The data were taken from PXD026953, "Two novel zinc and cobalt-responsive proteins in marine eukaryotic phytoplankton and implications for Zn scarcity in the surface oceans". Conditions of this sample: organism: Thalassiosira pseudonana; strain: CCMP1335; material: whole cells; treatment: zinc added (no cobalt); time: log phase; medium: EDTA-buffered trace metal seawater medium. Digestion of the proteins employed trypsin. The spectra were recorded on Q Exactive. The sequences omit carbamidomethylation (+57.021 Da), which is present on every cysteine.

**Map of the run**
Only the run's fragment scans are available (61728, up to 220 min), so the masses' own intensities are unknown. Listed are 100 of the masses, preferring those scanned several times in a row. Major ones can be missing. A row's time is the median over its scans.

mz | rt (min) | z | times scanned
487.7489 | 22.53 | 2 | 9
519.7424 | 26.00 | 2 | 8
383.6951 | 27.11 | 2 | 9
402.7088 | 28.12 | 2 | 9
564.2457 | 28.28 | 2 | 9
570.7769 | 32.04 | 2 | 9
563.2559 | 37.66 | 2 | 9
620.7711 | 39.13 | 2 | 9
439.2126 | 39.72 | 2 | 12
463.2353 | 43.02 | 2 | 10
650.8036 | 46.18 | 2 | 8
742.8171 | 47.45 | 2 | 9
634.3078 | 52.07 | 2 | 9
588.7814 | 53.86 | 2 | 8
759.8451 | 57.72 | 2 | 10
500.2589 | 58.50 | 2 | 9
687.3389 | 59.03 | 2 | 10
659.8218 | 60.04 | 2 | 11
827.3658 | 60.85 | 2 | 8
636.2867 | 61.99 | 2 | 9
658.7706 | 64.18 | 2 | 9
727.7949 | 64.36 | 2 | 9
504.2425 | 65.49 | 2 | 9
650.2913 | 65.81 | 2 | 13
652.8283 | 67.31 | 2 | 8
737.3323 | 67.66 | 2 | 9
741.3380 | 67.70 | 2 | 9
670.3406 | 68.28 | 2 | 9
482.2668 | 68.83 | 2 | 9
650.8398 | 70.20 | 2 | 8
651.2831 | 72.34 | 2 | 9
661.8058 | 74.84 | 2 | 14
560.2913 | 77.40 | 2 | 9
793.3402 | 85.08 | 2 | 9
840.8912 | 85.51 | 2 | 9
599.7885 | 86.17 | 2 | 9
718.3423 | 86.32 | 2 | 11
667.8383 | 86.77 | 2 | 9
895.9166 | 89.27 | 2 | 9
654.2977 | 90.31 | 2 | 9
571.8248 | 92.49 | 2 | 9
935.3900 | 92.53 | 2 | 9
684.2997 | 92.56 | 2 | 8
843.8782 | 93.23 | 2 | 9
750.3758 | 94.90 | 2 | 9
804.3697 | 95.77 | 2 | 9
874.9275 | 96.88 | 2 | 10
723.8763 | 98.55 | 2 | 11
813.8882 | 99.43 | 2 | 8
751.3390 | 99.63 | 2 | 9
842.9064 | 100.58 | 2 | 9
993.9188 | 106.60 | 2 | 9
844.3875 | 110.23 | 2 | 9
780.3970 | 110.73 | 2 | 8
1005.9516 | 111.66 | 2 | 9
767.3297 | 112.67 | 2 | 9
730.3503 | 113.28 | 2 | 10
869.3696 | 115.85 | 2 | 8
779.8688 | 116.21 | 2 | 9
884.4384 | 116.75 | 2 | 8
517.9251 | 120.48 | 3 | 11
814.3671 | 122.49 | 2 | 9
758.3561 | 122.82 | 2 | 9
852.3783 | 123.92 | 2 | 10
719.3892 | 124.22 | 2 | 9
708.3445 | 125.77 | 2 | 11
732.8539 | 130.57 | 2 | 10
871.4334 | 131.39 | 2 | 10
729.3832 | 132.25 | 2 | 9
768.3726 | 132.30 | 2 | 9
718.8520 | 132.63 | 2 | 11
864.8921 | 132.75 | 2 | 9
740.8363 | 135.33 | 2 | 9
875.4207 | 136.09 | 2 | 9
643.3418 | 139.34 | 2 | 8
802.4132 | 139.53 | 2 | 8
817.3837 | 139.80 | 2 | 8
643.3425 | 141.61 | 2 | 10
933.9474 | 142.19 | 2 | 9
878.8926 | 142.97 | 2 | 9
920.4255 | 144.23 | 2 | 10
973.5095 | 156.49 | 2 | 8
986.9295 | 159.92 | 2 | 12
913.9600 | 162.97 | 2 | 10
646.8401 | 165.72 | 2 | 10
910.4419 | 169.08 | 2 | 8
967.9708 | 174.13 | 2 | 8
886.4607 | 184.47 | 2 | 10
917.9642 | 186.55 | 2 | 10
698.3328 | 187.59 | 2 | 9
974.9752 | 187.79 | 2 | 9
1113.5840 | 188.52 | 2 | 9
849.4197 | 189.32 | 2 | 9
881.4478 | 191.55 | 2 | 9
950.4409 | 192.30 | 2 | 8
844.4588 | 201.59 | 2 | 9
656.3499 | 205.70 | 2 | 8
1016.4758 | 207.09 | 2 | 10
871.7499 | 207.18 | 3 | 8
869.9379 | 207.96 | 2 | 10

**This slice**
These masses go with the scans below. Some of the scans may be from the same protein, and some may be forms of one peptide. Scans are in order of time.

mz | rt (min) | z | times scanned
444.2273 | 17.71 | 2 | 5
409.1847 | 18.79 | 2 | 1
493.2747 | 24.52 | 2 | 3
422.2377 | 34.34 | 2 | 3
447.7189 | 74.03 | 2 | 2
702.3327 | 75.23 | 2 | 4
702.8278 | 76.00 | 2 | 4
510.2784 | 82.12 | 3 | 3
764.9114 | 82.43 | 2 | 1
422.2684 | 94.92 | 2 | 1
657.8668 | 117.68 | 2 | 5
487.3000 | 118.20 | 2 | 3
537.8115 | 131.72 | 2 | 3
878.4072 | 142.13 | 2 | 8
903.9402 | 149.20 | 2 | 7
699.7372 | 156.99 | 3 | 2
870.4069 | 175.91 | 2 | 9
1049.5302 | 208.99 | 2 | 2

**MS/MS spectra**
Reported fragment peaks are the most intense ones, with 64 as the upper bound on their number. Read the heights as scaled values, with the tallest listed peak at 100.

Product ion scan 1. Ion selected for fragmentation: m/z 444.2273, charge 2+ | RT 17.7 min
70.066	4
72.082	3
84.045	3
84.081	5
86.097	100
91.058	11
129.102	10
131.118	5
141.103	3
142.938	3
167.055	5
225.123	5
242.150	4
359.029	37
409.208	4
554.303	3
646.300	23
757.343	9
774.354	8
Candidate: IQEESGPK
Probability: 0.90
Alternatives: none
Peaks accounted for:
70.066	4	P immonium
72.082	3	?
84.045	3	E-H2O immonium
84.081	5	K-NH3 immonium
86.097	100	L/I immonium
91.058	11	?
129.102	10	y1-H2O
131.118	5	?
141.103	3	?
142.938	3	?
167.055	5	?
225.123	5	b2-NH3
242.150	4	b2
359.029	37	?
409.208	4	?
554.303	3	?
646.300	23	y6
757.343	9	y7-NH3
774.354	8	y7

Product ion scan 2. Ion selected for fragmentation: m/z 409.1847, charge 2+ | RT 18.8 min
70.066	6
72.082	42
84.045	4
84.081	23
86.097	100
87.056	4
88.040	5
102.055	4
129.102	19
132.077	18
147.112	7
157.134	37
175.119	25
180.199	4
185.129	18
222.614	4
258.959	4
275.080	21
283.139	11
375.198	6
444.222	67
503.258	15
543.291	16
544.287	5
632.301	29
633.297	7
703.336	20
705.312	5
Candidate: NCVPGDR
Probability: 0.85
Alternatives: none of these, probability 0.15
Peaks accounted for:
70.066	6	P immonium
72.082	42	V immonium
84.045	4	?
84.081	23	?
86.097	100	?
87.056	4	a1
88.040	5	D immonium
102.055	4	?
129.102	19	?
132.077	18	?
147.112	7	?
157.134	37	?
175.119	25	y1
180.199	4	?
185.129	18	?
222.614	4	y4^2
258.959	4	?
275.080	21	b2
283.139	11	?
375.198	6	?
444.222	67	y4
503.258	15	?
543.291	16	y5
544.287	5	?
632.301	29	?
633.297	7	?
703.336	20	?
705.312	5	?

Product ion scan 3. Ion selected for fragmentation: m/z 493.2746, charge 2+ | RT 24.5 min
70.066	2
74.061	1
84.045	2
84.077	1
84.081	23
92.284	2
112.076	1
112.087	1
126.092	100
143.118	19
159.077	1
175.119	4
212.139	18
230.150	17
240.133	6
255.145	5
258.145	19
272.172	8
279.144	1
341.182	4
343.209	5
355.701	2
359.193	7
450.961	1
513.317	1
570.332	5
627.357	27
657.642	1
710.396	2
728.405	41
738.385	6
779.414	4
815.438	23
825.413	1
Candidate: SGLTQIPNR
Probability: 0.40
Alternatives: SGLTQINPR, probability 0.15; none of these, probability 0.45
Peaks accounted for (first sequence):
70.066	2	P immonium
74.061	1	T immonium
84.045	2	Q-NH3 immonium
84.077	1	?
84.081	23	?
92.284	2	?
112.076	1	?
112.087	1	R-NH3 immonium
126.092	100	?
143.118	19	?
159.077	1	?
175.119	4	y1
212.139	18	?
230.150	17	a3
240.133	6	b3-H2O
255.145	5	?
258.145	19	b3
272.172	8	?
279.144	1	?
341.182	4	b4-H2O
343.209	5	?
355.701	2	y6-H2O^2
359.193	7	b4
450.961	1	?
513.317	1	?
570.332	5	?
627.357	27	y5
657.642	1	?
710.396	2	y6-H2O
728.405	41	y6
738.385	6	?
779.414	4	?
815.438	23	?
825.413	1	?

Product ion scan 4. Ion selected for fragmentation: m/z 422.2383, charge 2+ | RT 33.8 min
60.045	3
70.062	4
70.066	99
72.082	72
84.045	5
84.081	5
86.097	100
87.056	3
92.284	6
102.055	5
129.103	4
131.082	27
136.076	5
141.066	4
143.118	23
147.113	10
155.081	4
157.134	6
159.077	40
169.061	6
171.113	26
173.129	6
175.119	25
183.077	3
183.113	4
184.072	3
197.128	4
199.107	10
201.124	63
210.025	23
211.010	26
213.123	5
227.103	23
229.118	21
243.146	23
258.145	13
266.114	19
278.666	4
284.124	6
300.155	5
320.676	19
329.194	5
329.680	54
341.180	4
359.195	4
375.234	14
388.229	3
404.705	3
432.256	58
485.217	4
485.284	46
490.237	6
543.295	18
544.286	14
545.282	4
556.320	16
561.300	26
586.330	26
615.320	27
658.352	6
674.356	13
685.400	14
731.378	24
Candidate: SAVTPGGVR
Probability: 0.95
Alternatives: none
Peaks accounted for:
60.045	3	a1
70.062	4	?
70.066	99	P immonium
72.082	72	V immonium
84.045	5	?
84.081	5	?
86.097	100	?
87.056	3	?
92.284	6	?
102.055	5	?
129.103	4	?
131.082	27	a2
136.076	5	?
141.066	4	b2-H2O
143.118	23	?
147.113	10	?
155.081	4	?
157.134	6	?
159.077	40	b2
169.061	6	?
171.113	26	?
173.129	6	?
175.119	25	y1
183.077	3	?
183.113	4	?
184.072	3	?
197.128	4	?
199.107	10	?
201.124	63	?
210.025	23	?
211.010	26	?
213.123	5	?
227.103	23	?
229.118	21	?
243.146	23	y5^2
258.145	13	b3
266.114	19	?
278.666	4	?
284.124	6	?
300.155	5	?
320.676	19	?
329.194	5	?
329.680	54	?
341.180	4	b4-H2O
359.195	4	b4
375.234	14	?
388.229	3	y4
404.705	3	?
432.256	58	?
485.217	4	?
485.284	46	y5
490.237	6	?
543.295	18	?
544.286	14	?
545.282	4	?
556.320	16	?
561.300	26	?
586.330	26	y6
615.320	27	?
658.352	6	?
674.356	13	?
685.400	14	y7
731.378	24	?

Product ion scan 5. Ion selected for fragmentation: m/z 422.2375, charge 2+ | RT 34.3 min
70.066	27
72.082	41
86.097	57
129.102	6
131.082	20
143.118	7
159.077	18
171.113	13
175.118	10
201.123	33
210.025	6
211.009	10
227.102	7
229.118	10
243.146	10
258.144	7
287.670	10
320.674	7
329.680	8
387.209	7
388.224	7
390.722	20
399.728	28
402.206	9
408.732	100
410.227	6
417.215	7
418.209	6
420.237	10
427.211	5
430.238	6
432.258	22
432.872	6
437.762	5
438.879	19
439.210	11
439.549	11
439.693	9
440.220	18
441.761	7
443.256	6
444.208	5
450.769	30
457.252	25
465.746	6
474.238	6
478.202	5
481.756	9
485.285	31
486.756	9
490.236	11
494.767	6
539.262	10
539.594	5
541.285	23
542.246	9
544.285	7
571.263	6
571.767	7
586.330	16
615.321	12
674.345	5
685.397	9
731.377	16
Same precursor as scan 4. Recurring here: scan 4's b2, b3, y1, y4, y5, y5^2, y6 and y7.
Candidate: SAVTPGGVR
Probability: 0.99
Alternatives: none
Peaks accounted for:
70.066	27	P immonium
72.082	41	V immonium
86.097	57	?
129.102	6	?
131.082	20	a2
143.118	7	?
159.077	18	b2
171.113	13	?
175.118	10	y1
201.123	33	?
210.025	6	?
211.009	10	?
227.102	7	?
229.118	10	?
243.146	10	y5^2
258.144	7	b3
287.670	10	?
320.674	7	?
329.680	8	?
387.209	7	?
388.224	7	y4
390.722	20	?
399.728	28	?
402.206	9	?
408.732	100	?
410.227	6	?
417.215	7	?
418.209	6	?
420.237	10	?
427.211	5	?
430.238	6	?
432.258	22	?
432.872	6	?
437.762	5	?
438.879	19	?
439.210	11	?
439.549	11	?
439.693	9	?
440.220	18	?
441.761	7	?
443.256	6	?
444.208	5	?
450.769	30	?
457.252	25	?
465.746	6	?
474.238	6	?
478.202	5	?
481.756	9	?
485.285	31	y5
486.756	9	?
490.236	11	?
494.767	6	?
539.262	10	?
539.594	5	?
541.285	23	?
542.246	9	?
544.285	7	?
571.263	6	?
571.767	7	?
586.330	16	y6
615.321	12	?
674.345	5	?
685.397	9	y7
731.377	16	?

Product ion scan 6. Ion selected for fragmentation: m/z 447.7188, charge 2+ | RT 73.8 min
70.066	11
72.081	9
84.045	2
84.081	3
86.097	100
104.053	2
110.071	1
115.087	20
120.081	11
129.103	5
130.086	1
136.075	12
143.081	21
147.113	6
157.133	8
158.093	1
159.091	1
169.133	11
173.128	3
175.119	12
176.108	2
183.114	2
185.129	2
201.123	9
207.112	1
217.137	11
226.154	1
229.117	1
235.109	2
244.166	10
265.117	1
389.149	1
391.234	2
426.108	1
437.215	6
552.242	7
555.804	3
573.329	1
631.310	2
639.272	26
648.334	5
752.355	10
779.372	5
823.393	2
Candidate: AALSDFDR
Probability: 0.99
Alternatives: none
Peaks accounted for:
70.066	11	?
72.081	9	?
84.045	2	?
84.081	3	?
86.097	100	L/I immonium
104.053	2	?
110.071	1	?
115.087	20	a2
120.081	11	F immonium
129.103	5	?
130.086	1	?
136.075	12	?
143.081	21	b2
147.113	6	?
157.133	8	int AL-CO
158.093	1	y1-NH3
159.091	1	?
169.133	11	?
173.128	3	int LS-CO
175.119	12	y1
176.108	2	?
183.114	2	int LS-H2O
185.129	2	int AL
201.123	9	int LS
207.112	1	?
217.137	11	?
226.154	1	?
229.117	1	?
235.109	2	?
244.166	10	?
265.117	1	?
389.149	1	?
391.234	2	?
426.108	1	?
437.215	6	y3
552.242	7	y4
555.804	3	?
573.329	1	?
631.310	2	?
639.272	26	y5
648.334	5	?
752.355	10	y6
779.372	5	?
823.393	2	y7

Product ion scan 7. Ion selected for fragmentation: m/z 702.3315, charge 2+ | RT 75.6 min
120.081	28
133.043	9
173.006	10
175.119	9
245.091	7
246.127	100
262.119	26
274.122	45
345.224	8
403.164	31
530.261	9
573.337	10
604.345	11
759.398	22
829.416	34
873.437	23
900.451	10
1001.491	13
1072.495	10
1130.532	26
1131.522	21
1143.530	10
Candidate: CLEQNGEVEGLR
Probability: 0.99
Alternatives: none
Peaks accounted for:
120.081	28	?
133.043	9	a1
173.006	10	?
175.119	9	y1
245.091	7	?
246.127	100	a2
262.119	26	?
274.122	45	b2
345.224	8	y3
403.164	31	b3
530.261	9	?
573.337	10	y5
604.345	11	?
759.398	22	y7
829.416	34	?
873.437	23	y8
900.451	10	?
1001.491	13	y9
1072.495	10	?
1130.532	26	y10
1131.522	21	?
1143.530	10	?
Probably co-isolated: FNAGDAPDSLGANR (2+), giving b2 at 262.119 | y8 at 829.416 | y9 at 900.451 | y11 at 1072.495 | y12 at 1143.530

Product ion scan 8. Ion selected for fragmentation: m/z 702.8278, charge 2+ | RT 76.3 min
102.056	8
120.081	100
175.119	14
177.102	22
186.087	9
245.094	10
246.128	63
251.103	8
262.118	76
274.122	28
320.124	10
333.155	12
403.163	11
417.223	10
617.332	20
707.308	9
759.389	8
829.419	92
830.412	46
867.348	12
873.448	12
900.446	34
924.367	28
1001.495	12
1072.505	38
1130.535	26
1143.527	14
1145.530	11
Candidate: FNAGDAPDSLGANR
Probability: 0.99
Alternatives: none
Peaks accounted for:
102.056	8	?
120.081	100	F immonium
175.119	14	y1
177.102	22	?
186.087	9	int NA
245.094	10	b2-NH3
246.128	63	?
251.103	8	?
262.118	76	b2
274.122	28	?
320.124	10	?
333.155	12	b3
403.163	11	?
417.223	10	y4
617.332	20	y6
707.308	9	?
759.389	8	?
829.419	92	y8
830.412	46	?
867.348	12	?
873.448	12	?
900.446	34	y9
924.367	28	?
1001.495	12	?
1072.505	38	y11
1130.535	26	?
1143.527	14	y12
1145.530	11	?
Probably co-isolated: GFDYGCSDAVCR (2+), giving b3 at 320.124 | y6 at 707.308 | y7 at 867.348 | y8 at 924.367

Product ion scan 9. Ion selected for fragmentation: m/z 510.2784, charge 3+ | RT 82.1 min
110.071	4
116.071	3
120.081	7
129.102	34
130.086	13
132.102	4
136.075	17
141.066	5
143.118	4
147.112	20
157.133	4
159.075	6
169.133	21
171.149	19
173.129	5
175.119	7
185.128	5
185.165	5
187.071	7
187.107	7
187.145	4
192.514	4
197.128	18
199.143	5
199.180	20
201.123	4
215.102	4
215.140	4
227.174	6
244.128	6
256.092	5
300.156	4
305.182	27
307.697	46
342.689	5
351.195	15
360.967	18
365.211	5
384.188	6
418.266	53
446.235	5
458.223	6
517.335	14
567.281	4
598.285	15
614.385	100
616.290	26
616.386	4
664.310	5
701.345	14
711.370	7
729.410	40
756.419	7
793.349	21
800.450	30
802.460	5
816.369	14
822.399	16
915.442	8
Candidate: VDKDGTIADPVLGTK
Probability: 0.99
Alternatives: none
Peaks accounted for:
110.071	4	?
116.071	3	y2-NH3^2
120.081	7	?
129.102	34	y1-H2O
130.086	13	y1-NH3
132.102	4	?
136.075	17	?
141.066	5	int GT-H2O
143.118	4	?
147.112	20	y1
157.133	4	int IA-CO
159.075	6	int GT
169.133	21	int PV-CO
171.149	19	?
173.129	5	?
175.119	7	?
185.128	5	int IA
185.165	5	?
187.071	7	int AD
187.107	7	a2
187.145	4	int TI-CO
192.514	4	?
197.128	18	int PV
199.143	5	?
199.180	20	?
201.123	4	y4-NH3^2
215.102	4	b2
215.140	4	int TI
227.174	6	?
244.128	6	int DK
256.092	5	?
300.156	4	int IAD
305.182	27	y3
307.697	46	y6^2
342.689	5	?
351.195	15	?
360.967	18	?
365.211	5	y7^2
384.188	6	?
418.266	53	y4
446.235	5	?
458.223	6	b4
517.335	14	y5
567.281	4	?
598.285	15	b6-H2O
614.385	100	y6
616.290	26	b6
616.386	4	?
664.310	5	?
701.345	14	?
711.370	7	b7-H2O
729.410	40	y7
756.419	7	?
793.349	21	?
800.450	30	y8
802.460	5	?
816.369	14	?
822.399	16	?
915.442	8	b9

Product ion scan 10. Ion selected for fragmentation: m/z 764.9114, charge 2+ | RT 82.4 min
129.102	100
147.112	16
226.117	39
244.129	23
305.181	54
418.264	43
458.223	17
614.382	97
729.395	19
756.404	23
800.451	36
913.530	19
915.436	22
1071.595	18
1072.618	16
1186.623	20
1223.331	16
Same neutral mass as scan 9, in a different charge state and at about the same time. Recurring here: that scan's b4, b9, y1, y3, y4, y6 and y8.
Candidate: VDKDGTIADPVLGTK
Probability: 0.99
Alternatives: none
Peaks accounted for:
129.102	100	y1-H2O
147.112	16	y1
226.117	39	?
244.129	23	int DK
305.181	54	y3
418.264	43	y4
458.223	17	b4
614.382	97	y6
729.395	19	?
756.404	23	precursor-NH3^2
800.451	36	y8
913.530	19	y9
915.436	22	b9
1071.595	18	y11
1072.618	16	?
1186.623	20	y12
1223.331	16	?

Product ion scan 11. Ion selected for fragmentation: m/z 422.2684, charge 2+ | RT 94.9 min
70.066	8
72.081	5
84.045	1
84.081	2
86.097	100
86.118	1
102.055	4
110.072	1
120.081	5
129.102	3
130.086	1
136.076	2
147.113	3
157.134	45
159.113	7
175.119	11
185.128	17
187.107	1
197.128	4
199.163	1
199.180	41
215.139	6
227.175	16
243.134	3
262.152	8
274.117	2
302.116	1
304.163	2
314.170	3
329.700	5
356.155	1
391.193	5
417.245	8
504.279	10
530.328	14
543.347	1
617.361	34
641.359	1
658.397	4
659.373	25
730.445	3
Candidate: no peptide assigned

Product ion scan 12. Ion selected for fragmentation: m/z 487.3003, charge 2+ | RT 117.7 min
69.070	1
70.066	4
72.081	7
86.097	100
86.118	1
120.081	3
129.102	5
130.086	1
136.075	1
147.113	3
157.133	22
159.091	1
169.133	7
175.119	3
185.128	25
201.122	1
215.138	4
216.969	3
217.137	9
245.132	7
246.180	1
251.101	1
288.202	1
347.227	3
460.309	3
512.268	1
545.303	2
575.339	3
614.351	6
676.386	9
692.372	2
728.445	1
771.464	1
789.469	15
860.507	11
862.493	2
Candidate: IALTDLTVK
Probability: 0.99
Alternatives: none
Peaks accounted for:
69.070	1	?
70.066	4	?
72.081	7	V immonium
86.097	100	L/I immonium
86.118	1	?
120.081	3	?
129.102	5	y1-H2O
130.086	1	y1-NH3
136.075	1	?
147.113	3	y1
157.133	22	a2
159.091	1	?
169.133	7	?
175.119	3	?
185.128	25	b2
201.122	1	int TV
215.138	4	int LT
216.969	3	?
217.137	9	?
245.132	7	?
246.180	1	y2
251.101	1	?
288.202	1	?
347.227	3	y3
460.309	3	y4
512.268	1	?
545.303	2	?
575.339	3	y5
614.351	6	?
676.386	9	y6
692.372	2	?
728.445	1	?
771.464	1	y7-H2O
789.469	15	y7
860.507	11	y8
862.493	2	?

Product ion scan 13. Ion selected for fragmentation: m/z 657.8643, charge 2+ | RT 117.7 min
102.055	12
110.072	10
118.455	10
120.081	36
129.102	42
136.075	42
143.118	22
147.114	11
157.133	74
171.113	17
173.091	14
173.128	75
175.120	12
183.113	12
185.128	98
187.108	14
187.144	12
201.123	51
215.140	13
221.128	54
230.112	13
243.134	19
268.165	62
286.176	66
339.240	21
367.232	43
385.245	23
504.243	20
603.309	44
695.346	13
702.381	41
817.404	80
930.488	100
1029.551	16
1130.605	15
Candidate: LATVIDVVDQNK
Probability: 0.99
Alternatives: none
Peaks accounted for:
102.055	12	?
110.072	10	?
118.455	10	?
120.081	36	?
129.102	42	y1-H2O
136.075	42	?
143.118	22	?
147.114	11	y1
157.133	74	a2
171.113	17	?
173.091	14	int AT
173.128	75	int TV-CO
175.120	12	?
183.113	12	int TV-H2O
185.128	98	b2
187.108	14	?
187.144	12	?
201.123	51	int TV
215.140	13	?
221.128	54	?
230.112	13	?
243.134	19	?
268.165	62	b3-H2O
286.176	66	b3
339.240	21	?
367.232	43	b4-H2O
385.245	23	b4
504.243	20	y4
603.309	44	y5
695.346	13	?
702.381	41	y6
817.404	80	y7
930.488	100	y8
1029.551	16	y9
1130.605	15	y10

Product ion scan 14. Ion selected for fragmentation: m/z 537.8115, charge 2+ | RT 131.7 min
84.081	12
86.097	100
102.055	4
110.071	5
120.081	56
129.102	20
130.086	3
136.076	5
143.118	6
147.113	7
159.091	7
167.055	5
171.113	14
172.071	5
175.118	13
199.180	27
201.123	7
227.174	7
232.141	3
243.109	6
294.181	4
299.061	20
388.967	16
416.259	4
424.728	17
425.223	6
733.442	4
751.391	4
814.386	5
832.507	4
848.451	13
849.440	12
Candidate: no confident match

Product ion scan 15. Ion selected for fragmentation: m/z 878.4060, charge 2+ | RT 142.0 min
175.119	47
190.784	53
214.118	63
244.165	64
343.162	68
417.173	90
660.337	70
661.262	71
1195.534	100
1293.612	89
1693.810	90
Candidate: VNEFASGFPM[+15.9949]PGFDPK
Probability: 0.90
Alternatives: none
Peaks accounted for:
175.119	47	?
190.784	53	?
214.118	63	b2
244.165	64	y2
343.162	68	b3
417.173	90	?
660.337	70	y6
661.262	71	int PM[+15.9949]PGFD
1195.534	100	y11
1293.612	89	?
1693.810	90	?

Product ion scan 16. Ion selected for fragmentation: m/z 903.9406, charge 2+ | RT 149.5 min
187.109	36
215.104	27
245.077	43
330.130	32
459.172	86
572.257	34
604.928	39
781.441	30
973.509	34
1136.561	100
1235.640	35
Candidate: DVDEIVYNDAGEAIGVK
Probability: 0.90
Alternatives: none
Peaks accounted for:
187.109	36	a2
215.104	27	b2
245.077	43	int DE
330.130	32	b3
459.172	86	b4
572.257	34	b5
604.928	39	?
781.441	30	?
973.509	34	y10
1136.561	100	y11
1235.640	35	y12

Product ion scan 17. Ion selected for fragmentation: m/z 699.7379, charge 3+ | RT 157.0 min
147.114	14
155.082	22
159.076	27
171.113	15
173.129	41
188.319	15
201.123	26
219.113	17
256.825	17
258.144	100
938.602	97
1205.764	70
Candidate: TGVFASEVTPGIPGVKPVTIK
Probability: 0.90
Alternatives: none
Peaks accounted for:
147.114	14	y1
155.082	22	int PG
159.076	27	b2
171.113	15	int GI
173.129	41	int VT-CO
188.319	15	?
201.123	26	int VT
219.113	17	int FA
256.825	17	?
258.144	100	b3
938.602	97	y9
1205.764	70	y12

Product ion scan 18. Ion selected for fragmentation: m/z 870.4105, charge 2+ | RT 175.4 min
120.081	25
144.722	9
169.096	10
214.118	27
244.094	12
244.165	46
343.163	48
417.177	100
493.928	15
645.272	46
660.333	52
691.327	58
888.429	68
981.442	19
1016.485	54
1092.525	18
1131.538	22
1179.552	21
Against scan 15, this peptide measures about 15.99 Da lighter. Shared peaks include that scan's b2, b3, y2 and y6. Moved by the same mass: that scan's y11 to 1179.552.
Candidate: VNEFASGFPMPGFDPK
Probability: 0.90
Alternatives: none
Peaks accounted for:
120.081	25	F immonium
144.722	9	?
169.096	10	?
214.118	27	b2
244.094	12	int NE
244.165	46	y2
343.163	48	b3
417.177	100	int PGFD
493.928	15	?
645.272	46	int PMPGFD
660.333	52	y6
691.327	58	?
888.429	68	y8
981.442	19	?
1016.485	54	?
1092.525	18	y10
1131.538	22	?
1179.552	21	y11

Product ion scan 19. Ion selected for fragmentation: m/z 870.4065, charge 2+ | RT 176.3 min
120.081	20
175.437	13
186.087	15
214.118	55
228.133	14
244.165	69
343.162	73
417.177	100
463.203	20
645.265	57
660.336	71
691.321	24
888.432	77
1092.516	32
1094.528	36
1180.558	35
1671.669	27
Same precursor as scan 18. Shared peaks include that scan's b2, b3, y2, y6, y8 and y10.
Candidate: VNEFASGFPMPGFDPK
Probability: 0.90
Alternatives: none
Peaks accounted for:
120.081	20	F immonium
175.437	13	?
186.087	15	?
214.118	55	b2
228.133	14	?
244.165	69	y2
343.162	73	b3
417.177	100	int PGFD
463.203	20	?
645.265	57	?
660.336	71	y6
691.321	24	?
888.432	77	y8
1092.516	32	y10
1094.528	36	?
1180.558	35	?
1671.669	27	?

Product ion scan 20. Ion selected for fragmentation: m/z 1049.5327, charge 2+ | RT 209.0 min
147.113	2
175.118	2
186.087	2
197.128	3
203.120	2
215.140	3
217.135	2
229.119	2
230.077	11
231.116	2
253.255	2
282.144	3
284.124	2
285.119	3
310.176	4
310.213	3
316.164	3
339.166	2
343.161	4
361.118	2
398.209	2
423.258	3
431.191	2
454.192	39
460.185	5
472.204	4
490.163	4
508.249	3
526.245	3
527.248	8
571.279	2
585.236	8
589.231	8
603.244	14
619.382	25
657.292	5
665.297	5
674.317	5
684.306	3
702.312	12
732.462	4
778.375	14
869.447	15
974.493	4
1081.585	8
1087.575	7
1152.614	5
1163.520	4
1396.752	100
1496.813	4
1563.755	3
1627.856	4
Candidate: ELGGDMVPFAGYELPVLYK
Probability: 0.70
Alternatives: DLGGEMVPFAGYELPVLYK, probability 0.20
Peaks accounted for (first sequence):
147.113	2	y1
175.118	2	?
186.087	2	?
197.128	3	int VP
203.120	2	int MV-CO
215.140	3	a2
217.135	2	?
229.119	2	?
230.077	11	int GGD
231.116	2	int MV
253.255	2	?
282.144	3	b3-H2O
284.124	2	?
285.119	3	?
310.176	4	y2
310.213	3	int LPV
316.164	3	int PFA
339.166	2	b4-H2O
343.161	4	int LGGD
361.118	2	int GGDM
398.209	2	?
423.258	3	y3
431.191	2	?
454.192	39	b5-H2O
460.185	5	?
472.204	4	b5
490.163	4	?
508.249	3	?
526.245	3	?
527.248	8	?
571.279	2	?
585.236	8	b6-H2O
589.231	8	?
603.244	14	b6
619.382	25	y5
657.292	5	?
665.297	5	int PFAGYE
674.317	5	a7
684.306	3	b7-H2O
702.312	12	b7
732.462	4	y6
778.375	14	?
869.447	15	?
974.493	4	?
1081.585	8	y9
1087.575	7	?
1152.614	5	y10
1163.520	4	?
1396.752	100	y12
1496.813	4	?
1563.755	3	?
1627.856	4	?

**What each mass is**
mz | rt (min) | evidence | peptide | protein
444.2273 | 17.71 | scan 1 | IQEESGPK | Serine hydroxymethyltransferase (B8CCS6)
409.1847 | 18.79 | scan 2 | NCVPGDR | Serine hydroxymethyltransferase (B8CCS6)
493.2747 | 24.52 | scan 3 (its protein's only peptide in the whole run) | SGLTQIPNR (only a guess) | JAB1/MPN/MOV34 metalloenzyme domain-containing protein (B8BVU2), if the peptide is right (rests on one peptide)
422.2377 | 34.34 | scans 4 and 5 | SAVTPGGVR | Serine hydroxymethyltransferase (B8CCS6)
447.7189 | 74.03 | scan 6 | AALSDFDR | RL14
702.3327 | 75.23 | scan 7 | CLEQNGEVEGLR | Serine hydroxymethyltransferase (B8CCS6)
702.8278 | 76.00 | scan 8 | FNAGDAPDSLGANR | Rab GDP dissociation inhibitor (B8BVN8)
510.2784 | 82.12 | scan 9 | VDKDGTIADPVLGTK | Rieske domain-containing protein (B8CBE4)
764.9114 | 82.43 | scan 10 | VDKDGTIADPVLGTK | Rieske domain-containing protein (B8CBE4)
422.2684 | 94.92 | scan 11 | unassigned | -
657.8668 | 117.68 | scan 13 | LATVIDVVDQNK | RL14
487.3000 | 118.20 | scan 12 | IALTDLTVK | RL14
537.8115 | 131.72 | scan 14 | unassigned | -
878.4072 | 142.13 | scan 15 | VNEFASGFPM[+15.9949]PGFDPK | Serine hydroxymethyltransferase (B8CCS6)
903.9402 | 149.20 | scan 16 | DVDEIVYNDAGEAIGVK | Rab GDP dissociation inhibitor (B8BVN8)
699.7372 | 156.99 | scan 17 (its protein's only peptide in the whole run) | TGVFASEVTPGIPGVKPVTIK | Dihydrolipoyl dehydrogenase (A0A7S3Q3G7) (rests on one peptide)
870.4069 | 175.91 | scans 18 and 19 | VNEFASGFPMPGFDPK | Serine hydroxymethyltransferase (B8CCS6)
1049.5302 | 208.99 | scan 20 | ELGGDMVPFAGYELPVLYK (uncertain) | -

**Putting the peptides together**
- Scans 1, 2, 4, 5, 7, 15, 18 and 19: 5 peptides of Serine hydroxymethyltransferase (THAPSDRAFT_26031, B8CCS6, Thalassiosira pseudonana). These scans cover residues 379-394, 427-434, 441-452 and 455-470 of its 476 residues.
- Scans 6, 12 and 13: 3 peptides of RL14, ribosomal protein 14 60S large ribosomal subunit (RL14, B8BUA7, Thalassiosira pseudonana). These scans cover residues 24-35, 57-65 and 104-111 of its 134 residues.
- Scans 8 and 16: 2 peptides of Rab GDP dissociation inhibitor (THAPSDRAFT_26136, B8BVN8, Thalassiosira pseudonana). These scans cover residues 59-72 and 256-272 of its 446 residues.